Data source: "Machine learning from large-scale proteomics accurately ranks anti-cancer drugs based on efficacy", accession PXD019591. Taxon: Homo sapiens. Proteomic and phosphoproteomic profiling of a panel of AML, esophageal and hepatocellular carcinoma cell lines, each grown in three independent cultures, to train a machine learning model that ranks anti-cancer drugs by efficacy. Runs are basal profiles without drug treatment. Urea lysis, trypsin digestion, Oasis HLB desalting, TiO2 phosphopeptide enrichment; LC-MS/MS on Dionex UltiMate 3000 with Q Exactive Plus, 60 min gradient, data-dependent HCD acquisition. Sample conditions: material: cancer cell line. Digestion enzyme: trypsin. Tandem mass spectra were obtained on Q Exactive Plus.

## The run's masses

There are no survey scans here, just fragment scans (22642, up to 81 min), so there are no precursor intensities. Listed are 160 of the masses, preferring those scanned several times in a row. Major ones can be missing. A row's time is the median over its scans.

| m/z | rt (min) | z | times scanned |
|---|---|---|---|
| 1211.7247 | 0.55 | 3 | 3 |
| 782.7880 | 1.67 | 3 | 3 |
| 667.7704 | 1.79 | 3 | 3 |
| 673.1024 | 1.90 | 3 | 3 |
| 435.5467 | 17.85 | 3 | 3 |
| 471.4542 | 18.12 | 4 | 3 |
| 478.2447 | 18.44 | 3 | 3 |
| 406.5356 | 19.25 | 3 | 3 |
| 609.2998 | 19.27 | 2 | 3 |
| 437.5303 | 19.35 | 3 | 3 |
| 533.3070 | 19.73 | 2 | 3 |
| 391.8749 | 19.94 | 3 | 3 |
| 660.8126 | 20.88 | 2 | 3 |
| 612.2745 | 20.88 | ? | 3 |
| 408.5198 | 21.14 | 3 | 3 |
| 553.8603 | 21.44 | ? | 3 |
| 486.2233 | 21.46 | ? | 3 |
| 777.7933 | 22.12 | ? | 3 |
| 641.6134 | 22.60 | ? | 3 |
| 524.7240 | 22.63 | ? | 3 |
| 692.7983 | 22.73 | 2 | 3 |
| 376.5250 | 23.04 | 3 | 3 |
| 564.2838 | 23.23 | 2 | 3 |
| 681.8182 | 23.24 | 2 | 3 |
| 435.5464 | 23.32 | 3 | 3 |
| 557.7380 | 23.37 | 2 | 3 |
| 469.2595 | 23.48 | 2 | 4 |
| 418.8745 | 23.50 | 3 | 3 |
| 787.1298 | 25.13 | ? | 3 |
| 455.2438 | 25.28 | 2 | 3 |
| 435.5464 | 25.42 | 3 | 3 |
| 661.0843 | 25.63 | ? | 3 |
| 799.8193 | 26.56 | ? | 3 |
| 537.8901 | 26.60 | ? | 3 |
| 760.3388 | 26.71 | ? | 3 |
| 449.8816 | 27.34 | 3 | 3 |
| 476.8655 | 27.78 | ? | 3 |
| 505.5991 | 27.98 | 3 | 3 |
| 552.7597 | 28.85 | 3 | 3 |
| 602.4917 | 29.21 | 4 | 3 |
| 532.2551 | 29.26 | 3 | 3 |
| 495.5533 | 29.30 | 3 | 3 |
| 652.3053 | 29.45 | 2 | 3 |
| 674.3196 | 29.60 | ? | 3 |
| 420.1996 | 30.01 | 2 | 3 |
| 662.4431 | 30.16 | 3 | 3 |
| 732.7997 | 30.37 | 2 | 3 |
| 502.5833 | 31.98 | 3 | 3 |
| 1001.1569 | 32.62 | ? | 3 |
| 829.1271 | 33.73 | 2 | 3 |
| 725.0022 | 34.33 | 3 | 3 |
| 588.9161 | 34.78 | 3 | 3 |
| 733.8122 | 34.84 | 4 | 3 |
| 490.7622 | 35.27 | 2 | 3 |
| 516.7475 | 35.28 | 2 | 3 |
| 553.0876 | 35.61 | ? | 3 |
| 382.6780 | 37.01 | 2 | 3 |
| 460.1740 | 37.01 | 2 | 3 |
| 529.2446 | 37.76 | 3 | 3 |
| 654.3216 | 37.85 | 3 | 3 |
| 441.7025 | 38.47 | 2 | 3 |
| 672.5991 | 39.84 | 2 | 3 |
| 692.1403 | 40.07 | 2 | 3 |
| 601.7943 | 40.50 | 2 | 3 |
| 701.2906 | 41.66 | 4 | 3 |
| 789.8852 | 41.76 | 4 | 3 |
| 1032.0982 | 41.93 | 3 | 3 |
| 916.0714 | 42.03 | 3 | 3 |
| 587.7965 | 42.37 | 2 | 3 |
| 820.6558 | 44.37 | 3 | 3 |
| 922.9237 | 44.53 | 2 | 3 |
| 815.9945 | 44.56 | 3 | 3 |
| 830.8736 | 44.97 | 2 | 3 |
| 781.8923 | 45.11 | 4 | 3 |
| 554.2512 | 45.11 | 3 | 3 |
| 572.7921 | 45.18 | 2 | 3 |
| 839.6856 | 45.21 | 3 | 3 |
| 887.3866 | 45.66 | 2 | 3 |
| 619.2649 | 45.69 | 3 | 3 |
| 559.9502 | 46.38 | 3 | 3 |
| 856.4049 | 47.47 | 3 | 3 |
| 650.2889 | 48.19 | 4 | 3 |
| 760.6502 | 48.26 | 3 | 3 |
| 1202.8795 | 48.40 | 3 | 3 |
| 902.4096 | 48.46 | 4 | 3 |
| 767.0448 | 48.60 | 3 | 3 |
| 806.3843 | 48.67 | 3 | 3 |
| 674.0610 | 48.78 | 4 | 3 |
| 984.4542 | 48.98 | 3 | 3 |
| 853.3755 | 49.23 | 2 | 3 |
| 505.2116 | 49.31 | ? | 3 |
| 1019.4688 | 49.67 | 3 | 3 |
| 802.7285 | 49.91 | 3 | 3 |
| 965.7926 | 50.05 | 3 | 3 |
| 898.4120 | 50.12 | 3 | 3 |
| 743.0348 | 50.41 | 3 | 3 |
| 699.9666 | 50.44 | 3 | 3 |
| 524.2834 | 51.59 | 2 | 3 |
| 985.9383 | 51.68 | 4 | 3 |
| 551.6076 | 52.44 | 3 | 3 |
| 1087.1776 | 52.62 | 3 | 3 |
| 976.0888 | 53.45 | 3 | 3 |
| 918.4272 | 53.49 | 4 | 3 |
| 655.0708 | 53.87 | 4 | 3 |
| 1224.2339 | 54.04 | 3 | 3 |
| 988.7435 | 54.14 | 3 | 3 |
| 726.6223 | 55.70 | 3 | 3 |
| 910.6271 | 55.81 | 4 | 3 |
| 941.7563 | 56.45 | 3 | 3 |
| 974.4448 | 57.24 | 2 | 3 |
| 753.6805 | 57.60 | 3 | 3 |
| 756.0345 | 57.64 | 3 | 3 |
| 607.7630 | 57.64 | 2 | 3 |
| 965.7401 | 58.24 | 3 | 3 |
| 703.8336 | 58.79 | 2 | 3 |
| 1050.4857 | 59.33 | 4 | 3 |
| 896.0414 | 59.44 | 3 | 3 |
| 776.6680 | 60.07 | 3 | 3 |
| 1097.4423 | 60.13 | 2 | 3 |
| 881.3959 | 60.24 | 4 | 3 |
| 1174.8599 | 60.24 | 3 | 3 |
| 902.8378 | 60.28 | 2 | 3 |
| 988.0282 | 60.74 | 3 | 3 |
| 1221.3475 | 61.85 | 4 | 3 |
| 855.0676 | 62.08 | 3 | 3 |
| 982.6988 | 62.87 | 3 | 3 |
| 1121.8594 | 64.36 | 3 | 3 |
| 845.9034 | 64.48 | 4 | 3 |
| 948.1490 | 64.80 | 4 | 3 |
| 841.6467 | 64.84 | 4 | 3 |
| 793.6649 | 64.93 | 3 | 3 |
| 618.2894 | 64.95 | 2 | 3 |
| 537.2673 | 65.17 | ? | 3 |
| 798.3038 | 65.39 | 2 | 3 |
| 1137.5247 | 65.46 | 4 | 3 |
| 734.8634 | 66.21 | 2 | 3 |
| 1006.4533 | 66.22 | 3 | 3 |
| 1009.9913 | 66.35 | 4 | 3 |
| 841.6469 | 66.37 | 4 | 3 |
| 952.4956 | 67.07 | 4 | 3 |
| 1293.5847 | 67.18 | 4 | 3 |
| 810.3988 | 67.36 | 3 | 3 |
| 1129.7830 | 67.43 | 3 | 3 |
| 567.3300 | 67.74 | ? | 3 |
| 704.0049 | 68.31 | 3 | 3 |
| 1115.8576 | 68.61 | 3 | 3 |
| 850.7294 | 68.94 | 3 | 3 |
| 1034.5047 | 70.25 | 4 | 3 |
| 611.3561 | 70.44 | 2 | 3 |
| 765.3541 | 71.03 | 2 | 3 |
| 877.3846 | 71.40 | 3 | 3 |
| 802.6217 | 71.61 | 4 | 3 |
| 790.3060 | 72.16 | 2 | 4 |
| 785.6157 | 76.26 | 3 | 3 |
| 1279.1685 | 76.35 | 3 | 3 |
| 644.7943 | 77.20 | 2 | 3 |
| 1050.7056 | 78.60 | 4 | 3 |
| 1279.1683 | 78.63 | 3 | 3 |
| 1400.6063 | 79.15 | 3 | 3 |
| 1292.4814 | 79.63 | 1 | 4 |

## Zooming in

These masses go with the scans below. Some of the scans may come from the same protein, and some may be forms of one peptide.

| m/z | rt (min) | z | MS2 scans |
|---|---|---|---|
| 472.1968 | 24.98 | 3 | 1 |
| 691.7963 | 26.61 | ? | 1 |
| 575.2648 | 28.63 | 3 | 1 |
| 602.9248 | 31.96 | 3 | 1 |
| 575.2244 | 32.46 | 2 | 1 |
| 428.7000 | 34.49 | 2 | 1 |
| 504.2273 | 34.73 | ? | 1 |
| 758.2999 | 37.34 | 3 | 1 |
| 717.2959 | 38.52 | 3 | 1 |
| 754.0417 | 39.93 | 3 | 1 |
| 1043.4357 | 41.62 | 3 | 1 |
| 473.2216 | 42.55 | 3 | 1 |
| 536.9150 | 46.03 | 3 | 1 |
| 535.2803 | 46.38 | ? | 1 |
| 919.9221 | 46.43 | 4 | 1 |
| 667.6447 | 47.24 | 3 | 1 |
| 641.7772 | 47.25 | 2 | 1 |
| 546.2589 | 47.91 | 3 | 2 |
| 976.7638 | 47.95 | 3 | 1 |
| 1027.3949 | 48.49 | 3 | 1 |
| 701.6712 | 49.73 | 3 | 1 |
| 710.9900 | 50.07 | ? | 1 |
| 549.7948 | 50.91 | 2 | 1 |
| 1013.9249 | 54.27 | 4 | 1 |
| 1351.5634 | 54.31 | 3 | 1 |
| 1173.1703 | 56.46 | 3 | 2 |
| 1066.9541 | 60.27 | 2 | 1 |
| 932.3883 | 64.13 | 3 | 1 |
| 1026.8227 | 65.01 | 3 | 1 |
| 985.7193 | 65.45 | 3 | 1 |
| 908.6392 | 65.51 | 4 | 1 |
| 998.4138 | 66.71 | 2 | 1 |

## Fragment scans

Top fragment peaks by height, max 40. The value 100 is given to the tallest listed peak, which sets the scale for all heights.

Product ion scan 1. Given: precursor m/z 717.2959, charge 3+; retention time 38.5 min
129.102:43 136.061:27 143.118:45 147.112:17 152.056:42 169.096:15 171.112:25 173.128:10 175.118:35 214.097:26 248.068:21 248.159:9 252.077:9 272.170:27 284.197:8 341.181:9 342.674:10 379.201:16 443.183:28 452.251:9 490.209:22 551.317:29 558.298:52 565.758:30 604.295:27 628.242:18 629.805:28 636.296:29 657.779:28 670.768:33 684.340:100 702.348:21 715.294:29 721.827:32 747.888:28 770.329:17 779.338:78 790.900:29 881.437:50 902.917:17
Interpreted peaks: 175.118 -> y1 +R, 558.298 -> y5, 248.068 -> b2 +SC[Carbamidomethyl], 628.242 -> b12++, 684.340 -> y7-H3PO4, 342.674 -> y7-H3PO4++, 902.917 -> y18-H3PO4++
Candidates: {"SC[Carbamidomethyl]SIDRS[Phospho]PGAGSLGS[Phospho]PASQR": "50%", "SC[Carbamidomethyl]S[Phospho]IDRSPGAGSLGS[Phospho]PASQR": "30%", "SC[Carbamidomethyl]SIDRSPGAGS[Phospho]LGS[Phospho]PASQR": "10%"}
Source protein: LIM domain kinase 1 (LIMK1, P53667)

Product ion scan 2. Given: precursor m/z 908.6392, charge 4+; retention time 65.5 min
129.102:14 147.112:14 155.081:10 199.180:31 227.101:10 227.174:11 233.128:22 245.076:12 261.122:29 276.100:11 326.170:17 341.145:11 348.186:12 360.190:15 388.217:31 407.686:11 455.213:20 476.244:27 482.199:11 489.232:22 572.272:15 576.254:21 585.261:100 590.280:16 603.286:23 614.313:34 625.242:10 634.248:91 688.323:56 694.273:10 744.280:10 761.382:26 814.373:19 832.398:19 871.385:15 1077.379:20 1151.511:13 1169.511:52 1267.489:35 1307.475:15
Interpreted peaks: 147.112 -> y1 +K, 348.186 -> y4 +GGS, 476.244 -> y6 +GA, 688.323 -> y8 +PD, 1267.489 -> y15, 634.248 -> y15++, 227.174 -> b2 +LI, 129.102 -> y1-H2O, 407.686 -> y10-H3PO4++, 871.385 -> y11-H3PO4, 1169.511 -> y15-H3PO4, 585.261 -> y15-H3PO4++, 625.242 -> y15-H2O++, 199.180 -> a2, 155.081 -> PG internal, 227.101 -> EP internal, 233.128 -> PY-CO internal, 245.076 -> DE internal, 261.122 -> PY internal, 326.170 -> PLD internal, 341.145 -> EPGG internal, 360.190 -> PYV internal, 455.213 -> PLDE internal, 489.232 -> PYVE internal, 590.280 -> PYVET internal, 744.280 -> PLDEEC[Carbamidomethyl] internal
Candidates: {"LIPLDEEC[Carbamidomethyl]SMDETPYVETLEPGGSGGS[Phospho]PDGAGGSK": "60%"}
Source protein: Serine/threonine-protein phosphatase 1 regulatory subunit 10 (PPP1R10, Q96QC0), if the peptide is right

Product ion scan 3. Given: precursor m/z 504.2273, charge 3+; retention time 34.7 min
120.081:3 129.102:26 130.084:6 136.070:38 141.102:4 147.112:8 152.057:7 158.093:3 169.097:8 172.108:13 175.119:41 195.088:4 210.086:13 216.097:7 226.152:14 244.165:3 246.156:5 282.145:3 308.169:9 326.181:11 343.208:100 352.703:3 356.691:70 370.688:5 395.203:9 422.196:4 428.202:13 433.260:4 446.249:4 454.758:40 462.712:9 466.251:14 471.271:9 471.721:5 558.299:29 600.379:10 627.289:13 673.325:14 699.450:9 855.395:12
Interpreted peaks: 175.119 -> y1 +R, 246.156 -> y2 +A, 343.208 -> y3 +P, 172.108 -> y3++, 471.271 -> y4 +Q, 558.299 -> y5 +S, 673.325 -> y6 +D, 308.169 -> b3 +IGH, 395.203 -> b4 +S, 158.093 -> y1-NH3, 326.181 -> y3-NH3, 627.289 -> b6-H3PO4, 370.688 -> b7-H3PO4++, 855.395 -> b8-H3PO4, 428.202 -> b8-H3PO4++, 471.721 -> b9-H3PO4++, 141.102 -> PA-CO internal, 169.097 -> PA internal, 195.088 -> GH internal, 216.097 -> SQ internal
Candidates: {"IGHSYS[Phospho]LDSQPAR": "98%"}
Source protein: Caspase recruitment domain-containing protein 6 (CARD6, Q9BX69)

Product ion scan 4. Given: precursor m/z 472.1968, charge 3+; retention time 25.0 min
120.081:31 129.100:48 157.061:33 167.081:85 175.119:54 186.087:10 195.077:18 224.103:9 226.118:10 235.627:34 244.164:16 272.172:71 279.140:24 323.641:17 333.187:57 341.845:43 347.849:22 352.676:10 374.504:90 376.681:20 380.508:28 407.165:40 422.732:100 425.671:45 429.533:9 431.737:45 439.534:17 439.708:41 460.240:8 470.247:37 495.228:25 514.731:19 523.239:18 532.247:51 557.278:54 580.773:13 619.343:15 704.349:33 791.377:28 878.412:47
Interpreted peaks: 175.119 -> y1 +R, 333.187 -> y3 +GT, 470.247 -> y4 +H, 235.627 -> y4++, 557.278 -> y5 +S, 279.140 -> y5++, 704.349 -> y6 +F, 352.676 -> y6++, 791.377 -> y7 +S, 878.412 -> y8 +S, 439.708 -> y8++, 532.247 -> y10++ +GQ, 580.773 -> y11++ +P, 495.228 -> y9-NH3++, 523.239 -> y10-H2O++, 157.061 -> b2-H3PO4, 439.534 -> parent-H3PO4+++, 186.087 -> GQ internal, 120.081 -> immonium F
Candidates: {"SS[Phospho]PGQSSFSHGTR": "75%", "S[Phospho]SPGQSSFSHGTR": "25%"}
Source protein: PH-interacting protein (PHIP, Q8WWQ0)

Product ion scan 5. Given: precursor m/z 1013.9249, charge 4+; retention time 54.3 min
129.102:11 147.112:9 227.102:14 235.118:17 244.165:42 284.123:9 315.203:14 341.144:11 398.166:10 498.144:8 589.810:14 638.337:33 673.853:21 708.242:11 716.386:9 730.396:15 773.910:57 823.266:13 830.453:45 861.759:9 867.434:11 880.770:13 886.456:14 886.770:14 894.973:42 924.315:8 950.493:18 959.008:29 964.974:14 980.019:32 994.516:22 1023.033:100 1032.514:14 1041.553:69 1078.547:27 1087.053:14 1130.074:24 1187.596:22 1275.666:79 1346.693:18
Interpreted peaks: 147.112 -> y1 +K, 244.165 -> y2 +P, 315.203 -> y3 +A, 716.386 -> y7, 1041.553 -> y10 +PEV, 589.810 -> y11++ +H, 1275.666 -> y12 +P, 638.337 -> y12++, 1346.693 -> y13 +A, 673.853 -> y13++, 730.396 -> y14++ +L, 773.910 -> y15++ +S, 830.453 -> y16++ +L, 894.973 -> y17++ +E, 959.008 -> y18++ +Q, 994.516 -> y19++ +A, 1023.033 -> y20++ +G, 1087.053 -> y21++ +Q, 1187.596 -> y23++ +NS, 867.434 -> y25+++ +PE, 129.102 -> y1-H2O, 950.493 -> y18-NH3++, 1078.547 -> y21-NH3++, 227.102 -> PE internal, 235.118 -> PH internal, 284.123 -> EGP internal, 341.144 -> PEN internal, 398.166 -> GPEN internal
Candidates: {"EVDS[Phospho]S[Phospho]EDDTEEGPENSQGAQELSLAPHPEVSQSVAPK": "45%", "EVDS[Phospho]SEDDT[Phospho]EEGPENSQGAQELSLAPHPEVSQSVAPK": "25%", "EVDSS[Phospho]EDDT[Phospho]EEGPENSQGAQELSLAPHPEVSQSVAPK": "20%"}
Source protein: Microtubule-associated serine/threonine-protein kinase 2 (MAST2, Q6P0Q8)

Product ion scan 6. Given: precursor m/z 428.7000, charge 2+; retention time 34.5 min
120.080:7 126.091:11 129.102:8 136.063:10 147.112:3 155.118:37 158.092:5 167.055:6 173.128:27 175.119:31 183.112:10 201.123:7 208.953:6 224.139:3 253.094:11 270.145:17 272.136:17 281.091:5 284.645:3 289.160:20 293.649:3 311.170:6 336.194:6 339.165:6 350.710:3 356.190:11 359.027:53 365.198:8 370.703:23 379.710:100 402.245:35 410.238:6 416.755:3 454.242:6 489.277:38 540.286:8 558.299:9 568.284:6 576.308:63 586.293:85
Interpreted peaks: 175.119 -> y1 +R, 289.160 -> y2 +N, 402.245 -> y3 +L, 489.277 -> y4 +S, 576.308 -> y5 +S, 281.091 -> b2 +S[Phospho]L, 158.092 -> y1-NH3, 272.136 -> y2-NH3, 558.299 -> y5-H2O, 336.194 -> y6-H2O++, 183.112 -> b2-H3PO4, 270.145 -> b3-H3PO4, 253.094 -> a2, 379.710 -> parent-H3PO4++, 173.128 -> LS-CO internal, 201.123 -> LS internal
Candidates: {"S[Phospho]LSSLNR": "99%"}
Source protein: Microtubule-associated serine/threonine-protein kinase 2 (MAST2, Q6P0Q8) (or a close relative)

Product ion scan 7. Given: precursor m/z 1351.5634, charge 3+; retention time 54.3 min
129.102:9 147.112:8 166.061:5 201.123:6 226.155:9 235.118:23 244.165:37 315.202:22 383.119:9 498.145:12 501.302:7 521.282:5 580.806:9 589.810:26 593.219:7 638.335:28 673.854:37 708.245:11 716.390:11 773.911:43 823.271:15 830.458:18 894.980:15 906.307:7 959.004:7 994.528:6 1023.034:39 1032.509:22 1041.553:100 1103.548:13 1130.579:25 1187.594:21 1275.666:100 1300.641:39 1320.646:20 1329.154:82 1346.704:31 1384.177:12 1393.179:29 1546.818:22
Interpreted peaks: 147.112 -> y1 +K, 244.165 -> y2 +P, 315.202 -> y3 +A, 501.302 -> y5 +SV, 716.390 -> y7 +SQ, 1041.553 -> y10 +PEV, 521.282 -> y10++, 589.810 -> y11++ +H, 1275.666 -> y12 +P, 638.335 -> y12++, 1346.704 -> y13 +A, 673.854 -> y13++, 1546.818 -> y15 +SL, 773.911 -> y15++, 830.458 -> y16++ +L, 894.980 -> y17++ +E, 959.004 -> y18++ +Q, 994.528 -> y19++ +A, 1023.034 -> y20++ +G, 1130.579 -> y22++ +SQ, 1187.594 -> y23++ +N, 1300.641 -> y25++ +PE, 1329.154 -> y26++ +G, 129.102 -> y1-H2O, 226.155 -> y2-H2O, 580.806 -> y11-H2O++, 1320.646 -> y26-NH3++, 201.123 -> a2, 235.118 -> PH internal
Candidates: {"EVDS[Phospho]S[Phospho]EDDTEEGPENSQGAQELSLAPHPEVSQSVAPK": "45%", "EVDS[Phospho]SEDDT[Phospho]EEGPENSQGAQELSLAPHPEVSQSVAPK": "25%", "EVDSS[Phospho]EDDT[Phospho]EEGPENSQGAQELSLAPHPEVSQSVAPK": "25%"}
Source protein: Microtubule-associated serine/threonine-protein kinase 2 (MAST2, Q6P0Q8)

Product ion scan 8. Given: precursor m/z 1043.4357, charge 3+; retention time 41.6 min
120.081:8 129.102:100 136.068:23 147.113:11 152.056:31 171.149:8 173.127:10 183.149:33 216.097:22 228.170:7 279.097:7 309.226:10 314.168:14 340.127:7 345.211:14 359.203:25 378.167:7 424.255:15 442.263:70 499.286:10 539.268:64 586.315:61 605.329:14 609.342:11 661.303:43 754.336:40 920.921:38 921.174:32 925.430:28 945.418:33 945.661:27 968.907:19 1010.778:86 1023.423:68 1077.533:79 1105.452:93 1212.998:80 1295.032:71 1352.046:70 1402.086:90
Interpreted peaks: 147.113 -> y1 +K, 345.211 -> y3 +PT, 499.286 -> y5 +GP, 586.315 -> y6 +S, 1077.533 -> y10, 539.268 -> y10++, 661.303 -> y12++ +ED, 754.336 -> y14++ +AD, 228.170 -> b2 +KV, 442.263 -> b4 +VD, 605.329 -> b5 +Y, 129.102 -> y1-H2O, 1402.086 -> y25-H3PO4++, 309.226 -> b3-H2O, 424.255 -> b4-H2O, 1295.032 -> b23-H3PO4++, 1010.778 -> parent-H3PO4+++, 279.097 -> DY internal, 314.168 -> VVD internal, 378.167 -> VDY internal, 120.081 -> immonium F
Candidates: {"KVVDYS[Phospho]QFQESDDADEDYGRDSGPPTK": "50%", "KVVDYSQFQES[Phospho]DDADEDYGRDSGPPTK": "40%"}
Source protein: Nuclear ubiquitous casein and cyclin-dependent kinase substrate 1 (NUCKS1, Q9H1E3)

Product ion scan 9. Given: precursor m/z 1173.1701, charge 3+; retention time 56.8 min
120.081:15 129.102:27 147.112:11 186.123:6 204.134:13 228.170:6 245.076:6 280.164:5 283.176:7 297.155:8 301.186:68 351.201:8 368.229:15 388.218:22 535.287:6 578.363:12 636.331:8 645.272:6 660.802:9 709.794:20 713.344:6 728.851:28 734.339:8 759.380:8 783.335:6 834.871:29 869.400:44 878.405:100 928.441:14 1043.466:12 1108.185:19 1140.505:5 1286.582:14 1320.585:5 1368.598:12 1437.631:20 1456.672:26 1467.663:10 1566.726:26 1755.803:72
Interpreted peaks: 147.112 -> y1 +K, 204.134 -> y2 +G, 301.186 -> y3 +P, 388.218 -> y4 +S, 535.287 -> y5 +F, 636.331 -> y6 +T, 928.441 -> y8 +EY, 1043.466 -> y9 +D, 1286.582 -> y11 +DK, 728.851 -> y13++ +GL, 1755.803 -> y16 +PSD, 878.405 -> y16++, 228.170 -> b2 +VK, 129.102 -> y1-H2O, 186.123 -> y2-H2O, 283.176 -> y3-H2O, 869.400 -> y16-H2O++, 368.229 -> b4-H3PO4, 578.363 -> b6-H3PO4, 759.380 -> b7-H3PO4, 645.272 -> b12-H3PO4++, 709.794 -> b13-H3PO4++, 783.335 -> b14-H3PO4++, 1140.505 -> parent-H3PO4+++, 245.076 -> ED internal, 120.081 -> immonium F
Candidates: {"VKAS[Phospho]PIT[Phospho]NDGEDEFVPSDGLDKDEYTFSPGK": "99%"}
Source protein: DNA topoisomerase 2-beta (TOP2B, Q02880)

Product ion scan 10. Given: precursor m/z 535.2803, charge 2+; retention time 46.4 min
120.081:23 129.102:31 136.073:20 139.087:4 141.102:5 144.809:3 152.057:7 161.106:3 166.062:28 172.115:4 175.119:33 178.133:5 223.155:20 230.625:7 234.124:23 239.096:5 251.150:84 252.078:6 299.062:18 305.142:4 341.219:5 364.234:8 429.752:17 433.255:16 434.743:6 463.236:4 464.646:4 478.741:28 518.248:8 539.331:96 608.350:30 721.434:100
Interpreted peaks: 175.119 -> y1 +R, 539.331 -> y5, 478.741 -> y8++ +HLS[Phospho], 251.150 -> b2 +LH, 364.234 -> b3 +L, 608.350 -> y6-H3PO4, 721.434 -> y7-H3PO4, 429.752 -> y8-H3PO4++, 433.255 -> b4-H3PO4, 223.155 -> a2
Candidates: {"LHLS[Phospho]PPLGR": "99%"}
Source protein: Microtubule-associated serine/threonine-protein kinase 2 (MAST2, Q6P0Q8)

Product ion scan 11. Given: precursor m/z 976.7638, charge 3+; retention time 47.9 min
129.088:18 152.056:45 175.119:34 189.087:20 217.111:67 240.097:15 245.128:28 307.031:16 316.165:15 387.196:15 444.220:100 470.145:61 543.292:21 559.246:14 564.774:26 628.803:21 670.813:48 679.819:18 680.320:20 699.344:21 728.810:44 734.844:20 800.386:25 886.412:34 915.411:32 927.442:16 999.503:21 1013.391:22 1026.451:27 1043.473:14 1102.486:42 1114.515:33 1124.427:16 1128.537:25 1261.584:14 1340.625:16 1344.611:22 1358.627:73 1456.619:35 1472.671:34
Interpreted peaks: 175.119 -> y1 +R, 387.196 -> y3 +PD, 444.220 -> y4 +G, 543.292 -> y5 +V, 1013.391 -> y9, 1456.619 -> y13, 728.810 -> y13++, 886.412 -> b8, 1102.486 -> b10 +SE, 1344.611 -> b12 +LE, 1472.671 -> b13 +Q, 699.344 -> y7-H3PO4, 800.386 -> y8-H3PO4, 915.411 -> y9-H3PO4, 1043.473 -> y10-H3PO4, 1124.427 -> y10-NH3, 1114.515 -> y11-H3PO4, 1261.584 -> y12-H3PO4, 1358.627 -> y13-H3PO4, 679.819 -> y13-H3PO4++, 189.087 -> a2, 245.128 -> PF internal, 316.165 -> PFA internal, 559.246 -> PFAQD internal, 680.320 -> y13-H3PO4++ iso1
Candidates: {"SEPVKEESSELEQPFAQDTS[Phospho]SVGPDR": "65%", "SEPVKEESSELEQPFAQDTSS[Phospho]VGPDR": "30%"}
Source protein: Scaffold attachment factor B1 (SAFB, Q15424) (or a close relative)

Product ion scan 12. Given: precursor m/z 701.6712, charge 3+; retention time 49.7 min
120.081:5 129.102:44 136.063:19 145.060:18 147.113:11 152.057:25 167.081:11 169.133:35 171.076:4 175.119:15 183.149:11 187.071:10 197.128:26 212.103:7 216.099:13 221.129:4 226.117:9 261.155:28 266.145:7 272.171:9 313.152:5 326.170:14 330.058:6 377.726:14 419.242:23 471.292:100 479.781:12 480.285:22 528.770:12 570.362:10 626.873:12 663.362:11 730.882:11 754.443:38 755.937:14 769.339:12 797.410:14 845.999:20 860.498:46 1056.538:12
Interpreted peaks: 147.113 -> y1 +K, 261.155 -> y2 +N, 471.292 -> y4 +PI, 570.362 -> y5 +V, 754.443 -> y7 +PS, 377.726 -> y7++, 145.060 -> b2 +SG, 216.099 -> b3 +A, 313.152 -> b4 +P, 129.102 -> y1-H2O, 419.242 -> y8-H3PO4++, 797.410 -> y16-H3PO4++, 226.117 -> GAP internal, 326.170 -> PVE internal
Candidates: {"SGAPVEGAGEEALT[Phospho]PSVPINK": "99%"}
Source protein: DNA topoisomerase 2-beta (TOP2B, Q02880)

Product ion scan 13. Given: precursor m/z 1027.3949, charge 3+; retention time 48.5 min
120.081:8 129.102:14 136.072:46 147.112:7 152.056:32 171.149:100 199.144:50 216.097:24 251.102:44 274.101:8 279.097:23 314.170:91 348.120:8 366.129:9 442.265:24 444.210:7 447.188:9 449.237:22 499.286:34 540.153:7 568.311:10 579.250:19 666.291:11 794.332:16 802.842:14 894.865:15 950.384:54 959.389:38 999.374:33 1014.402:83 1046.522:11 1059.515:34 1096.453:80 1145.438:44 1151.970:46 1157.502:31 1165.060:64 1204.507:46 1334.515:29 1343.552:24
Interpreted peaks: 147.112 -> y1 +K, 442.265 -> y4 +PPT, 499.286 -> y5 +G, 666.291 -> y6 +S[Phospho], 1157.502 -> y10, 579.250 -> y10++, 199.144 -> b2 +VV, 314.170 -> b3 +D, 129.102 -> y1-H2O, 568.311 -> y6-H3PO4, 1059.515 -> y10-H3PO4, 802.842 -> y15-H3PO4++, 171.149 -> a2, 348.120 -> DYS-H2O internal, 366.129 -> DYS internal, 120.081 -> immonium F
Candidates: {"VVDYSQFQES[Phospho]DDADEDYGRDS[Phospho]GPPTK": "40%", "VVDYS[Phospho]QFQESDDADEDYGRDS[Phospho]GPPTK": "30%", "VVDY[Phospho]SQFQESDDADEDYGRDS[Phospho]GPPTK": "15%"}
Source protein: Nuclear ubiquitous casein and cyclin-dependent kinase substrate 1 (NUCKS1, Q9H1E3)

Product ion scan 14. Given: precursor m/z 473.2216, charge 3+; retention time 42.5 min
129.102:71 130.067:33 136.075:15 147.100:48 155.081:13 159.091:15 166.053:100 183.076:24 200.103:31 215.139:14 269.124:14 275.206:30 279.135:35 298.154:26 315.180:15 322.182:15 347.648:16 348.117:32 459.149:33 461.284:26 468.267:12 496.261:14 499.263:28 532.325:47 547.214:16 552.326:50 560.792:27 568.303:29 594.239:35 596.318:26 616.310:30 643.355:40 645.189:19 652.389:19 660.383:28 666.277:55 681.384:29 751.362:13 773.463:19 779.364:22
Interpreted peaks: 275.206 -> y2 +KK, 461.284 -> y3 +W, 532.325 -> y4 +A, 660.383 -> y5 +Q, 773.463 -> y6 +I, 200.103 -> b2 +AQ, 645.189 -> b5 +S[Phospho]YD, 129.102 -> y1-H2O, 643.355 -> y5-NH3, 322.182 -> y5-NH3++, 560.792 -> y9-H3PO4++, 183.076 -> b2-NH3, 269.124 -> b3-H3PO4, 547.214 -> b5-H3PO4, 499.263 -> IQAW internal, 136.075 -> immonium Y, 159.091 -> immonium W
Candidates: {"AQS[Phospho]YDIQAWKK": "95%"}
Source protein: PH-interacting protein (PHIP, Q8WWQ0)

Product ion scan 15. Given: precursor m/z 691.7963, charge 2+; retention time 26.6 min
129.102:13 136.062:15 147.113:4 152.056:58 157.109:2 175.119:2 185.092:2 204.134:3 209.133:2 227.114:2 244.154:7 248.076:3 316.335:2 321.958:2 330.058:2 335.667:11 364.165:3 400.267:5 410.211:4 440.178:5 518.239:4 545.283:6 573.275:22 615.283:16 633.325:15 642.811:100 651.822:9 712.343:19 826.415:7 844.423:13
Interpreted peaks: 147.113 -> y1 +K, 204.134 -> y2 +G, 364.165 -> y3 +C[Carbamidomethyl], 518.239 -> y5 +PG, 712.343 -> y7 +PP, 129.102 -> y1-H2O, 227.114 -> b2-NH3, 410.211 -> b4-H3PO4, 573.275 -> b5-H3PO4, 335.667 -> b6-H3PO4++, 642.811 -> parent-H3PO4++, 185.092 -> SP internal
Candidates: {"RSPS[Phospho]YPPPGC[Carbamidomethyl]GK": "60%", "RS[Phospho]PSYPPPGC[Carbamidomethyl]GK": "40%"}
Source protein: Protein mono-ADP-ribosyltransferase PARP8 (PARP8, Q8N3A8)

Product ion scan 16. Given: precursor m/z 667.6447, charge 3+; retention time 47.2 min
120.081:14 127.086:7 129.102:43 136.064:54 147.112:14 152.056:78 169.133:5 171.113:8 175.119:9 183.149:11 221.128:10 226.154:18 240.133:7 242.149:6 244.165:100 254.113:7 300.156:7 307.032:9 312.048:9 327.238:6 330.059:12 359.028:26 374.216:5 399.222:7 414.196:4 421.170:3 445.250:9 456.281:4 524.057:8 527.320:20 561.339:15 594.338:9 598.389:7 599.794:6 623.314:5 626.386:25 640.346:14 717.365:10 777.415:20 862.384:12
Interpreted peaks: 147.112 -> y1 +K, 244.165 -> y2 +P, 561.339 -> y5 +FGI, 777.415 -> y7 +SE, 327.238 -> b3 +KVV, 456.281 -> b4 +E, 527.320 -> b5 +A, 626.386 -> b6 +V, 129.102 -> y1-H2O, 226.154 -> y2-H2O, 598.389 -> a6, 300.156 -> VEA internal, 399.222 -> VVEA internal, 414.196 -> EAVN internal, 421.170 -> SEFG internal, 120.081 -> immonium F
Candidates: {"KVVEAVNSDS[Phospho]DSEFGIPK": "45%", "KVVEAVNS[Phospho]DSDSEFGIPK": "40%"}
Source protein: DNA topoisomerase 2-beta (TOP2B, Q02880)

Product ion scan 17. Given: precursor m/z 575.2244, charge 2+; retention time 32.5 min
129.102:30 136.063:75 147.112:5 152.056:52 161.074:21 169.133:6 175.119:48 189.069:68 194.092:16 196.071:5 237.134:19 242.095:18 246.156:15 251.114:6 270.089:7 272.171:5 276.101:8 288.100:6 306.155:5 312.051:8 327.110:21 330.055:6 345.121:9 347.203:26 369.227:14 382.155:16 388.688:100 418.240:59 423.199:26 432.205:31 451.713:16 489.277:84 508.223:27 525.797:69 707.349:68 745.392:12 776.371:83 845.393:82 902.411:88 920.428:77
Interpreted peaks: 175.119 -> y1 +R, 246.156 -> y2 +A, 347.203 -> y3 +T, 418.240 -> y4 +A, 489.277 -> y5 +A, 707.349 -> y7 +MS, 189.069 -> b2 +MG, 276.101 -> b3 +S, 776.371 -> y8-H3PO4, 388.688 -> y8-H3PO4++, 432.205 -> y9-H3PO4++, 920.428 -> y10-H3PO4, 345.121 -> b4-H3PO4, 161.074 -> a2
Candidates: {"MGSS[Phospho]MSAATAR": "98%"}
Source protein: Serine/threonine-protein kinase 32C (STK32C, Q86UX6)

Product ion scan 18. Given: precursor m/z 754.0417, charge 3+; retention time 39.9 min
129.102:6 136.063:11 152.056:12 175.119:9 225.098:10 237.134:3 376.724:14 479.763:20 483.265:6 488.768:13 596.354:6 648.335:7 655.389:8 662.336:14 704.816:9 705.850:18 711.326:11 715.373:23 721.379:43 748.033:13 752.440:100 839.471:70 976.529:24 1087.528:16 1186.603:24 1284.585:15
Interpreted peaks: 175.119 -> y1 +R, 655.389 -> y6, 752.440 -> y7 +P, 376.724 -> y7++, 839.471 -> y8 +S, 976.529 -> y9 +H, 488.768 -> y9++, 1284.585 -> b12, 711.326 -> b13++ +H, 479.763 -> y9-H2O++, 483.265 -> b5-H3PO4, 596.354 -> b6-H3PO4, 1087.528 -> b11-H3PO4, 1186.603 -> b12-H3PO4, 662.336 -> b13-H3PO4++, 705.850 -> b14-H3PO4++, 721.379 -> parent-H3PO4+++, 748.033 -> parent-H2O+++, 225.098 -> HS internal, 237.134 -> VH internal
Candidates: {"LSRGS[Phospho]ISSTSEVHSPPNVGLR": "40%", "LS[Phospho]RGSISSTSEVHSPPNVGLR": "30%", "LSRGSIS[Phospho]STSEVHSPPNVGLR": "5%", "LSRGSISS[Phospho]TSEVHSPPNVGLR": "5%"}
Source protein: PH-interacting protein (PHIP, Q8WWQ0), if the peptide is right

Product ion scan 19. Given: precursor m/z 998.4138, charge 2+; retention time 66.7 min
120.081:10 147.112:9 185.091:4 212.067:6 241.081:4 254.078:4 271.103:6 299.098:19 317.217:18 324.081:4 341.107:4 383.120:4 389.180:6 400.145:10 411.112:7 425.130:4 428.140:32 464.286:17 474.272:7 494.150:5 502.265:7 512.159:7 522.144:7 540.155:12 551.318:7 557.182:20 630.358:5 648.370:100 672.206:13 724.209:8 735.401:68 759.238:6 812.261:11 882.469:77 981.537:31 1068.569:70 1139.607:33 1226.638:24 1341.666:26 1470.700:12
Interpreted peaks: 147.112 -> y1 +K, 317.217 -> y3 +GL, 464.286 -> y4 +F, 551.318 -> y5 +S, 648.370 -> y6 +P, 735.401 -> y7 +S, 882.469 -> y8 +F, 981.537 -> y9 +V, 1068.569 -> y10 +S, 1139.607 -> y11 +A, 1226.638 -> y12 +S, 1341.666 -> y13 +D, 1470.700 -> y14 +E, 630.358 -> y6-H2O, 299.098 -> b3-H3PO4, 428.140 -> b4-H3PO4, 557.182 -> b5-H3PO4, 672.206 -> b6-H3PO4, 759.238 -> b7-H3PO4, 185.091 -> SP internal, 389.180 -> PSFG internal, 502.265 -> PSFGL internal, 120.081 -> immonium F
Candidates: {"DS[Phospho]NEEDSASVFSPSFGLK": "99%"}
Source protein: DNA topoisomerase 2-beta (TOP2B, Q02880)

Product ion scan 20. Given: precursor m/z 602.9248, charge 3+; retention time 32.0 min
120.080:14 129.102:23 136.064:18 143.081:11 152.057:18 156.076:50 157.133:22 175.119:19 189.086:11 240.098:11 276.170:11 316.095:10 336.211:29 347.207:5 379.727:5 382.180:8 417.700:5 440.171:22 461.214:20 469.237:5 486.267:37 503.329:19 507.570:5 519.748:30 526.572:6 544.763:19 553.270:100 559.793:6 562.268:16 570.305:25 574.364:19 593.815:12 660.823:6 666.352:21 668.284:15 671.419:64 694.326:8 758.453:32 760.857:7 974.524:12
Interpreted peaks: 175.119 -> y1 +R, 503.329 -> y4 +SLK, 574.364 -> y5 +A, 671.419 -> y6 +P, 336.211 -> y6++, 758.453 -> y7 +S, 379.727 -> y7++, 974.524 -> y9 +SE, 559.793 -> y11++ +GS, 660.823 -> y13++ +DS, 189.086 -> b2 +ST, 760.857 -> y15-H3PO4++
Candidates: {"STS[Phospho]MDSGSSESPASLKR": "95%"}
Source protein: Intersectin-1 (ITSN1, Q15811)

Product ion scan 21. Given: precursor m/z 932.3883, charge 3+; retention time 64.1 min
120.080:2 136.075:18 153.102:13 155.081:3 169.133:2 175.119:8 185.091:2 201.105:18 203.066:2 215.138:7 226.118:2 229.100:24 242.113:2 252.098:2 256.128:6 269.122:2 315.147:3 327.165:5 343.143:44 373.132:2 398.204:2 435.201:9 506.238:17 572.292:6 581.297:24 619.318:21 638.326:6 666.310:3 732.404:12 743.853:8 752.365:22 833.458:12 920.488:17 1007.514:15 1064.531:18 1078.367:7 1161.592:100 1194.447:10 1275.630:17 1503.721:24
Interpreted peaks: 175.119 -> y1 +R, 435.201 -> y3 +ME, 506.238 -> y4 +A, 619.318 -> y5 +L, 732.404 -> y6 +L, 833.458 -> y7 +T, 920.488 -> y8 +S, 1007.514 -> y9 +S, 1064.531 -> y10 +G, 1161.592 -> y11 +P, 581.297 -> y11++, 1275.630 -> y12 +N, 638.326 -> y12++, 1503.721 -> y14 +PM, 752.365 -> y14++, 203.066 -> b2 +SD, 572.292 -> y11-H2O++, 743.853 -> y14-NH3++, 373.132 -> b4-H3PO4, 1194.447 -> b11-H3PO4, 155.081 -> PG internal, 201.105 -> PM-CO internal, 215.138 -> TL internal, 229.100 -> PM internal, 242.113 -> PGS internal, 269.122 -> NPG internal, 343.143 -> PMN internal, 136.075 -> immonium Y
Candidates: {"SDS[Phospho]TNSEDNYVPMNPGSSTLLAMER": "40%", "SDSTNS[Phospho]EDNYVPMNPGSSTLLAMER": "35%", "SDST[Phospho]NSEDNYVPMNPGSSTLLAMER": "20%"}
Source protein: GRB2-associated-binding protein 2 (GAB2, Q9UQC2)

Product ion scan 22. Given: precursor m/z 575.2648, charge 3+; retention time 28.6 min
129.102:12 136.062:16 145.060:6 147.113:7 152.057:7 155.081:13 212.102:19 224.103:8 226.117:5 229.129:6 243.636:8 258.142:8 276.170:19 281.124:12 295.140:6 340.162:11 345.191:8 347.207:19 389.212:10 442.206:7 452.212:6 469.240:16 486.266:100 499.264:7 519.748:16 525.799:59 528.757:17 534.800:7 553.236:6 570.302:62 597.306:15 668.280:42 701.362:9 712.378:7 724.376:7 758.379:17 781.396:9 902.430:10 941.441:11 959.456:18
Interpreted peaks: 147.113 -> y1 +K, 389.212 -> y3 +NQ, 486.266 -> y4 +P, 243.636 -> y4++, 701.362 -> y6 +SQ, 758.379 -> y7 +G, 902.430 -> y9 +GS, 959.456 -> y10 +G, 528.757 -> y11++ +P, 276.170 -> b2 +KF, 668.280 -> b6, 129.102 -> y1-H2O, 258.142 -> y2-NH3, 469.240 -> y4-NH3, 941.441 -> y10-H2O, 519.748 -> y11-H2O++, 345.191 -> b3-H3PO4, 499.264 -> b5-H3PO4, 570.302 -> b6-H3PO4, 724.376 -> b8-H3PO4, 781.396 -> b9-H3PO4, 145.060 -> GS internal, 155.081 -> PG internal, 212.102 -> PN internal, 226.117 -> QP internal, 340.162 -> QPN internal
Candidates: {"KFS[Phospho]PGAPGGSGSQPNQK": "99%"}
Source protein: Zyxin (ZYX, Q15942)

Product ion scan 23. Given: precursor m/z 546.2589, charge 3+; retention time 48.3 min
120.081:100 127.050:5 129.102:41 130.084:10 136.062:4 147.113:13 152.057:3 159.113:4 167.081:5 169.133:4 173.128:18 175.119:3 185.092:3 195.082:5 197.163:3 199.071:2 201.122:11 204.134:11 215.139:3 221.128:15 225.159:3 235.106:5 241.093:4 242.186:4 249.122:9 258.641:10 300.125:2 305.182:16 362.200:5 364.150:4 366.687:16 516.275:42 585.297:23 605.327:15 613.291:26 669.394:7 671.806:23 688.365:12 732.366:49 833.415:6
Interpreted peaks: 147.113 -> y1 +K, 204.134 -> y2 +G, 305.182 -> y3 +T, 516.275 -> y5 +PN, 258.641 -> y5++, 242.186 -> b2 +KL, 605.327 -> b5 +TFD, 129.102 -> y1-H2O, 130.084 -> y1-NH3, 585.297 -> y6-H3PO4, 732.366 -> y7-H3PO4, 366.687 -> y7-H3PO4++, 833.415 -> y8-H3PO4, 225.159 -> b2-NH3, 688.365 -> b6-H2O, 215.139 -> LT internal, 221.128 -> TF-CO internal, 249.122 -> TF internal, 364.150 -> TFD internal, 120.081 -> immonium F
Candidates: {"KLTFDTTFS[Phospho]PNTGK": "99%"}
Source protein: Non-selective voltage-gated ion channel VDAC2 (VDAC2, P45880)

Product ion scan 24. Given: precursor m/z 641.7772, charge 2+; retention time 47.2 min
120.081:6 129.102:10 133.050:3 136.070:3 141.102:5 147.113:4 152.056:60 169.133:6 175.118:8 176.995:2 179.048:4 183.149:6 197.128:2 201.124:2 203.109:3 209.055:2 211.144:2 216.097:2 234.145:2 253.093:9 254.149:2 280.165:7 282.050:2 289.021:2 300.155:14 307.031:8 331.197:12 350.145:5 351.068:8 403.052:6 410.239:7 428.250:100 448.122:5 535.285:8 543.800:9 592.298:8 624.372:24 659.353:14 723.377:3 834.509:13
Interpreted peaks: 147.113 -> y1 +K, 234.145 -> y2 +S, 331.197 -> y3 +P, 428.250 -> y4 +P, 624.372 -> y6 +PV, 834.509 -> y8 +PL, 282.050 -> b2 +S[Phospho]N, 129.102 -> y1-H2O, 410.239 -> y4-H2O, 351.068 -> b3-H3PO4, 448.122 -> b4-H3PO4, 169.133 -> PV-CO internal, 183.149 -> PL-CO internal, 197.128 -> PV internal, 211.144 -> PL internal
Candidates: {"S[Phospho]NS[Phospho]PLPVPPSK": "99%"}
Source protein: Serine/arginine-rich splicing factor 6 (SRSF6, Q13247)

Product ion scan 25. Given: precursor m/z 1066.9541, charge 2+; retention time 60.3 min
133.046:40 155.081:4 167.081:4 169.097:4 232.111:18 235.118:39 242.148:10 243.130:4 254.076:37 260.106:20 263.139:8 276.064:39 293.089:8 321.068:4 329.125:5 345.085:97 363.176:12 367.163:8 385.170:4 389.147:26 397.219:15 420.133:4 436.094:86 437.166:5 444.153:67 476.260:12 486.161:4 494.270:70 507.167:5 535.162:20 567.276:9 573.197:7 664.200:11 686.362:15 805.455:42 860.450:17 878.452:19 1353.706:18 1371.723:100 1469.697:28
Interpreted peaks: 397.219 -> y3 +HQL, 494.270 -> y4 +P, 805.455 -> y7 +PTL, 1469.697 -> y13, 276.064 -> b2 +DC[Carbamidomethyl], 436.094 -> b3 +C[Carbamidomethyl], 535.162 -> b4 +V, 664.200 -> b5 +E, 242.148 -> y2-H2O, 243.130 -> y2-NH3, 476.260 -> y4-H2O, 1371.723 -> y13-H3PO4, 686.362 -> y13-H3PO4++, 507.167 -> a4, 155.081 -> PG internal, 232.111 -> C[Carbamidomethyl]V-CO internal, 235.118 -> PH internal, 260.106 -> C[Carbamidomethyl]V internal, 321.068 -> C[Carbamidomethyl]C[Carbamidomethyl] internal, 363.176 -> PHQ internal, 385.170 -> EPGT internal, 389.147 -> C[Carbamidomethyl]VE internal, 420.133 -> C[Carbamidomethyl]C[Carbamidomethyl]V internal
Candidates: {"DC[Carbamidomethyl]C[Carbamidomethyl]VEPGTELS[Phospho]PTLPHQL": "85%", "DC[Carbamidomethyl]C[Carbamidomethyl]VEPGT[Phospho]ELSPTLPHQL": "5%"}
Source protein: Calcium/calmodulin-dependent protein kinase type 1 (CAMK1, Q14012)

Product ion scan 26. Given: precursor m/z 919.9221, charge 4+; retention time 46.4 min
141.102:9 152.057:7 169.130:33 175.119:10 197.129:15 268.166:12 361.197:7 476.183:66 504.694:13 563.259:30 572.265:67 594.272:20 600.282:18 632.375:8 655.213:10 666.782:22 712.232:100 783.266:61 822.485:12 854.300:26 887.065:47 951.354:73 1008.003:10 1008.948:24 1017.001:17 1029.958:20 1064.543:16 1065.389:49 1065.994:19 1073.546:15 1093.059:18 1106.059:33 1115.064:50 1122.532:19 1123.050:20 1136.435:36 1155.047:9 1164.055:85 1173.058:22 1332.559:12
Interpreted peaks: 175.119 -> y1 +R, 655.213 -> y4 +C[Carbamidomethyl]C[Carbamidomethyl]C[Carbamidomethyl], 712.232 -> y5 +G, 783.266 -> y6 +A, 854.300 -> y7 +A, 951.354 -> y8 +P, 476.183 -> y8++, 504.694 -> y9++ +G, 1065.389 -> y10 +G, 1136.435 -> y11 +A, 1332.559 -> y13 +PV, 666.782 -> y13++, 1065.994 -> b20++, 1122.532 -> b21++ +L, 1173.058 -> b22++ +T, 1017.001 -> b20-H3PO4++, 1073.546 -> b21-H3PO4++, 1164.055 -> b22-H2O++, 197.129 -> PV internal, 268.166 -> PVA internal
Candidates: {"KLQLGTSQEGQGQTAS[Phospho]HGELLTPVAGGPAAGC[Carbamidomethyl]C[Carbamidomethyl]C[Carbamidomethyl]R": "40%", "KLQLGTSQEGQGQT[Phospho]ASHGELLTPVAGGPAAGC[Carbamidomethyl]C[Carbamidomethyl]C[Carbamidomethyl]R": "25%", "KLQLGTS[Phospho]QEGQGQTASHGELLTPVAGGPAAGC[Carbamidomethyl]C[Carbamidomethyl]C[Carbamidomethyl]R": "15%", "KLQLGT[Phospho]SQEGQGQTASHGELLTPVAGGPAAGC[Carbamidomethyl]C[Carbamidomethyl]C[Carbamidomethyl]R": "10%"}
Source protein: Calcium/calmodulin-dependent protein kinase type 1 (CAMK1, Q14012)

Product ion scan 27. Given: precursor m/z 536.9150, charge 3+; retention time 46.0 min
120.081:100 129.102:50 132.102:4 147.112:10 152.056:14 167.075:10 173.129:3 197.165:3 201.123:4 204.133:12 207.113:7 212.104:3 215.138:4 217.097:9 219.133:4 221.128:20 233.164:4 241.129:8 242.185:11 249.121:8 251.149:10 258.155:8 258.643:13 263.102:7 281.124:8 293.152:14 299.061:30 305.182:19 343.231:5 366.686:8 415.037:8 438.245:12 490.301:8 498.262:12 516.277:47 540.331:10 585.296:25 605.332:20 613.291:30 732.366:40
Interpreted peaks: 147.112 -> y1 +K, 204.133 -> y2 +G, 305.182 -> y3 +T, 516.277 -> y5 +PN, 258.643 -> y5++, 242.185 -> b2 +KL, 343.231 -> b3 +T, 490.301 -> b4 +F, 605.332 -> b5 +D, 129.102 -> y1-H2O, 498.262 -> y5-H2O, 585.296 -> y6-H3PO4, 293.152 -> y6-H3PO4++, 732.366 -> y7-H3PO4, 366.686 -> y7-H3PO4++, 212.104 -> PN internal, 215.138 -> LT internal, 221.128 -> TF-CO internal, 249.121 -> TF internal, 263.102 -> FD internal, 120.081 -> immonium F
Candidates: {"KLTFDSSFS[Phospho]PNTGK": "99%"}
Source protein: Non-selective voltage-gated ion channel VDAC1 (VDAC1, P21796)

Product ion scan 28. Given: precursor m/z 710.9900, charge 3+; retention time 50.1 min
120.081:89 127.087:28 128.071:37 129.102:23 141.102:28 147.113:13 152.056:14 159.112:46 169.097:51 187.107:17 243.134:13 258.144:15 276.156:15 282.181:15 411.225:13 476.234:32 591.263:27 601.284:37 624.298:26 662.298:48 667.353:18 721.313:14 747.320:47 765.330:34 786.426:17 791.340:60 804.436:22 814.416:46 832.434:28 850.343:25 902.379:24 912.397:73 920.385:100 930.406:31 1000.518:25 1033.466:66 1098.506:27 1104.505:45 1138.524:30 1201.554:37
Interpreted peaks: 147.113 -> y1 +K, 276.156 -> y2 +E, 476.234 -> y4 +AE, 591.263 -> y5 +D, 662.298 -> y6 +A, 791.340 -> y7 +E, 920.385 -> y8 +E, 1033.466 -> y9 +L, 1104.505 -> y10 +A, 1201.554 -> y11 +P, 601.284 -> y11++, 930.406 -> b8, 1098.506 -> b10 +PA, 129.102 -> y1-H2O, 258.144 -> y2-H2O, 902.379 -> y8-H2O, 120.081 -> b2-NH3++, 765.330 -> b7-H2O, 832.434 -> b8-H3PO4, 912.397 -> b8-H2O, 1000.518 -> b10-H3PO4, 141.102 -> PA-CO internal, 159.112 -> VS-CO internal, 169.097 -> PA internal, 187.107 -> VS internal, 243.134 -> LE internal, 282.181 -> PAL internal, 411.225 -> PALE internal
Candidates: {"RVSAT[Phospho]TSFPALEEADAEEK": "40%", "RVS[Phospho]ATTSFPALEEADAEEK": "40%", "RVSATT[Phospho]SFPALEEADAEEK": "20%"}
Source protein: Ras-related protein Rab-44 (RAB44, Q7Z6P3)

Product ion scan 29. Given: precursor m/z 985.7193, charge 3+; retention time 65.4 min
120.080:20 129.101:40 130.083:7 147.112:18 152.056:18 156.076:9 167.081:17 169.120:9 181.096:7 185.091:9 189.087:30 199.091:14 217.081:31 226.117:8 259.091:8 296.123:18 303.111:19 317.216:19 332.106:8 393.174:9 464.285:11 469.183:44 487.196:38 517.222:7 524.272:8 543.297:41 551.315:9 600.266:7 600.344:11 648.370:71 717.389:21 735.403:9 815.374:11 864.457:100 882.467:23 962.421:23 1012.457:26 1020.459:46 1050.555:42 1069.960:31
Interpreted peaks: 147.112 -> y1 +K, 317.216 -> y3 +GL, 464.285 -> y4 +F, 551.315 -> y5 +S, 648.370 -> y6 +P, 815.374 -> y7 +S[Phospho], 962.421 -> y8 +F, 217.081 -> b2 +SE, 332.106 -> b3 +D, 129.101 -> y1-H2O, 130.083 -> y1-NH3, 717.389 -> y7-H3PO4, 864.457 -> y8-H3PO4, 1050.555 -> y10-H3PO4, 189.087 -> a2, 167.081 -> PS-H2O internal, 185.091 -> PS internal, 259.091 -> EE internal, 120.080 -> immonium F
Candidates: {"SEDDS[Phospho]AKFDSNEEDSASVFS[Phospho]PSFGLK": "45%", "SEDDSAKFDS[Phospho]NEEDSASVFS[Phospho]PSFGLK": "25%", "SEDDSAKFDSNEEDS[Phospho]ASVFS[Phospho]PSFGLK": "10%"}
Source protein: DNA topoisomerase 2-beta (TOP2B, Q02880)

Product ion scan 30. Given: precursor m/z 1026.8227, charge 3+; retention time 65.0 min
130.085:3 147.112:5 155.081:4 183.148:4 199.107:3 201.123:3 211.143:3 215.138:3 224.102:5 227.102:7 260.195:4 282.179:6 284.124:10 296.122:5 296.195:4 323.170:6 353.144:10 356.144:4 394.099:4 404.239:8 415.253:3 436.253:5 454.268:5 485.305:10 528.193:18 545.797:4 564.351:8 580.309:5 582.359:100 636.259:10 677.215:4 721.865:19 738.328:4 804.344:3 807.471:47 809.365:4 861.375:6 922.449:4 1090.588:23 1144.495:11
Interpreted peaks: 147.112 -> y1 +K, 260.195 -> y2 +L, 485.305 -> y4 +PQ, 582.359 -> y5 +P, 807.471 -> y7 +PQ, 404.239 -> y7++, 1090.588 -> y10 +PGE, 545.797 -> y10++, 201.123 -> b2 +LS, 415.253 -> b4 +LT, 1144.495 -> b11, 130.085 -> y1-NH3, 580.309 -> y11-H3PO4++, 721.865 -> y14-H3PO4++, 296.195 -> b3-H2O, 155.081 -> GP internal, 183.148 -> PL-CO internal, 199.107 -> PE-CO internal, 211.143 -> PL internal, 215.138 -> LT internal, 227.102 -> PE internal, 282.179 -> PLA internal, 284.124 -> GPE internal, 323.170 -> PQP internal, 356.144 -> PEE internal, 394.099 -> PES[Phospho] internal, 436.253 -> PPQL internal, 528.193 -> PEEGD internal, 677.215 -> PES[Phospho]PGE internal
Candidates: {"LSLTSDPEEGDPLALGPES[Phospho]PGEPQPPQLK": "90%"}
Source protein: FK506-binding protein 15 (FKBP15, Q5T1M5)

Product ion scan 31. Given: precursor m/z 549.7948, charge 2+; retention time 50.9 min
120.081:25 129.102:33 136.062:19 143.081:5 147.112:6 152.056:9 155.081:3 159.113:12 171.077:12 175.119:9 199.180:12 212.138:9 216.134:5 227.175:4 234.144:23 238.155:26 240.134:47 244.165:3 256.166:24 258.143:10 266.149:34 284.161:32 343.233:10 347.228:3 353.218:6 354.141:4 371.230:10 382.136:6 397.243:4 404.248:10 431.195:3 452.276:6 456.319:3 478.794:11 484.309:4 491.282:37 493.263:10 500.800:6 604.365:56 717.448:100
Interpreted peaks: 147.112 -> y1 +K, 234.144 -> y2 +S, 347.228 -> y3 +I, 404.248 -> y4 +G, 491.282 -> y5 +S, 604.365 -> y6 +I, 717.448 -> y7 +I, 382.136 -> b3 +ST[Phospho]I, 129.102 -> y1-H2O, 216.134 -> y2-H2O, 171.077 -> b2-H3PO4, 284.161 -> b3-H3PO4, 397.243 -> b4-H3PO4, 354.141 -> a3, 500.800 -> parent-H3PO4++, 199.180 -> II-CO internal, 227.175 -> II internal, 240.134 -> ISG-H2O internal, 258.143 -> ISG internal, 371.230 -> IISG internal
Candidates: {"ST[Phospho]IIISGISK": "50%", "S[Phospho]TIIISGISK": "50%"}
Source protein: C2 domain-containing protein 2 (C2CD2, Q9Y426)

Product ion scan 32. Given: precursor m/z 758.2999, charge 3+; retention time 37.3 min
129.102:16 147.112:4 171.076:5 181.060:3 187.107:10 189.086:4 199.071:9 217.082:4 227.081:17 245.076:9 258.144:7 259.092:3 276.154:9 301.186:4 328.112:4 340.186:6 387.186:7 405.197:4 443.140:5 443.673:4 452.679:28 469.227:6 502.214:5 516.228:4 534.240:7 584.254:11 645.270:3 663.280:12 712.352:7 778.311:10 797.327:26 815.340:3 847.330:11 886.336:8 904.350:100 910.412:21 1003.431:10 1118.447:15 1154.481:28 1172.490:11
Interpreted peaks: 147.112 -> y1 +K, 276.154 -> y2 +E, 405.197 -> y3 +E, 534.240 -> y4 +E, 663.280 -> y5 +E, 778.311 -> y6 +D, 217.082 -> b2 +ES, 815.340 -> b7, 1172.490 -> b10 +IED, 129.102 -> y1-H2O, 258.144 -> y2-H2O, 387.186 -> y3-H2O, 516.228 -> y4-H2O, 645.270 -> y5-H2O, 847.330 -> y7-H3PO4, 904.350 -> y8-H3PO4, 452.679 -> y8-H3PO4++, 502.214 -> y9-H3PO4++, 1118.447 -> y10-H3PO4, 199.071 -> b2-H2O, 328.112 -> b3-H2O, 443.140 -> b4-H2O, 797.327 -> b7-H2O, 910.412 -> b8-H2O, 1154.481 -> b10-H2O, 189.086 -> a2, 245.076 -> ED internal, 259.092 -> EE internal, 340.186 -> PEI internal, 469.227 -> PEIE internal, 584.254 -> PEIED internal
Candidates: {"ESEDKPEIEDVGS[Phospho]DEEEEK": "99%"}
Source protein: Heat shock protein HSP 90-alpha (HSP90AA1, P07900)

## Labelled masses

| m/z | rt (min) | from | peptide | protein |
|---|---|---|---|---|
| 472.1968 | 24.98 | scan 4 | SS[Phospho]PGQSSFSHGTR (site uncertain) | PHIP |
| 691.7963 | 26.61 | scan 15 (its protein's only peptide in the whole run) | RSPS[Phospho]YPPPGC[Carbamidomethyl]GK (site uncertain) | PARP8 (rests on one peptide) |
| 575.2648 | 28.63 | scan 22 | KFS[Phospho]PGAPGGSGSQPNQK | ZYX |
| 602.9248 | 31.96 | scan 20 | STS[Phospho]MDSGSSESPASLKR | ITSN1 |
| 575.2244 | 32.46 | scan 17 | MGSS[Phospho]MSAATAR | STK32C |
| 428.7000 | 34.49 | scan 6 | S[Phospho]LSSLNR | MAST2 (or a close relative) |
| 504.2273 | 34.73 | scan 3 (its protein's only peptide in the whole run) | IGHSYS[Phospho]LDSQPAR | CARD6 (rests on one peptide) |
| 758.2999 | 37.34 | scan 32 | ESEDKPEIEDVGS[Phospho]DEEEEK | HSP90AA1 |
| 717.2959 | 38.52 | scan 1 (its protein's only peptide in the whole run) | SC[Carbamidomethyl]SIDRS[Phospho]PGAGSLGS[Phospho]PASQR (site uncertain) | LIMK1 (rests on one peptide) |
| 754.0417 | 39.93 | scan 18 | LSRGS[Phospho]ISSTSEVHSPPNVGLR (only a guess) | PHIP, if the peptide is right |
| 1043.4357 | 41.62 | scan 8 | KVVDYS[Phospho]QFQESDDADEDYGRDSGPPTK (site uncertain) | NUCKS1 |
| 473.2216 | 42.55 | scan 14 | AQS[Phospho]YDIQAWKK | PHIP |
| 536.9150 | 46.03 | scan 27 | KLTFDSSFS[Phospho]PNTGK | VDAC1 |
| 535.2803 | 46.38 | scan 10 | LHLS[Phospho]PPLGR | MAST2 |
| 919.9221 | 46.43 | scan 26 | KLQLGTSQEGQGQTAS[Phospho]HGELLTPVAGGPAAGC[Carbamidomethyl]C[Carbamidomethyl]C[Carbamidomethyl]R (site uncertain) | CAMK1 |
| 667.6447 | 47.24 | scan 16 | KVVEAVNSDS[Phospho]DSEFGIPK (site uncertain) | TOP2B |
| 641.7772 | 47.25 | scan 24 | S[Phospho]NS[Phospho]PLPVPPSK | SRSF6 |
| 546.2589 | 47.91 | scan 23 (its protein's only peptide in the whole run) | KLTFDTTFS[Phospho]PNTGK | VDAC2 (rests on one peptide) |
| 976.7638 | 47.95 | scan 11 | SEPVKEESSELEQPFAQDTS[Phospho]SVGPDR (site uncertain) | SAFB (or a close relative) |
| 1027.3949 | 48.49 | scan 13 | VVDYSQFQES[Phospho]DDADEDYGRDS[Phospho]GPPTK (site uncertain) | NUCKS1 |
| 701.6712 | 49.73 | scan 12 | SGAPVEGAGEEALT[Phospho]PSVPINK | TOP2B |
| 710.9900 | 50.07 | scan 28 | RVSAT[Phospho]TSFPALEEADAEEK (site uncertain) | RAB44 |
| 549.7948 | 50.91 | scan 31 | ST[Phospho]IIISGISK (site uncertain) | C2CD2 |
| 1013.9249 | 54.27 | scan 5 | EVDS[Phospho]S[Phospho]EDDTEEGPENSQGAQELSLAPHPEVSQSVAPK (site uncertain) | MAST2 |
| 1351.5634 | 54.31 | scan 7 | EVDS[Phospho]S[Phospho]EDDTEEGPENSQGAQELSLAPHPEVSQSVAPK (site uncertain) | MAST2 |
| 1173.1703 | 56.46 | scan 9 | VKAS[Phospho]PIT[Phospho]NDGEDEFVPSDGLDKDEYTFSPGK | TOP2B |
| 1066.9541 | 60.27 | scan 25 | DC[Carbamidomethyl]C[Carbamidomethyl]VEPGTELS[Phospho]PTLPHQL (site uncertain) | CAMK1 |
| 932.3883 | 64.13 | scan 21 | SDS[Phospho]TNSEDNYVPMNPGSSTLLAMER (site uncertain) | GAB2 |
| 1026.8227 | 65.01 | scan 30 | LSLTSDPEEGDPLALGPES[Phospho]PGEPQPPQLK | FKBP15 |
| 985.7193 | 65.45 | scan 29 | SEDDS[Phospho]AKFDSNEEDSASVFS[Phospho]PSFGLK (site uncertain) | TOP2B |
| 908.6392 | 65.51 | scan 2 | LIPLDEEC[Carbamidomethyl]SMDETPYVETLEPGGSGGS[Phospho]PDGAGGSK (uncertain) | PPP1R10, if the peptide is right |
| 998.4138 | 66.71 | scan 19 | DS[Phospho]NEEDSASVFSPSFGLK | TOP2B |

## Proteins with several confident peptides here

- Scans 4 and 14: 2 peptides of PH-interacting protein (PHIP, Q8WWQ0). These scans cover residues 1313-1323 and 1559-1571 of its 1821 residues. Scan 18 may belong here too.
- Scans 5, 6, 7 and 10: 3 peptides of Microtubule-associated serine/threonine-protein kinase 2 (MAST2, Q6P0Q8). These scans cover residues 1247-1253, 1378-1386 and 1500-1536 of its 1798 residues. 1 of the peptides could also come from a close relative.
- Scans 8 and 13: 2 peptides of Nuclear ubiquitous casein and cyclin-dependent kinase substrate 1 (NUCKS1, Q9H1E3). These scans cover residues 9-35 of its 243 residues.
- Scans 9, 12, 16, 19 and 29: 5 peptides of DNA topoisomerase 2-beta (TOP2B, Q02880). These scans cover residues 1279-1299, 1397-1427, 1457-1482 and 1515-1532 of its 1626 residues.
- Scans 25 and 26: 2 peptides of Calcium/calmodulin-dependent protein kinase type 1 (CAMK1, Q14012). These scans cover residues 318-370 of its 370 residues.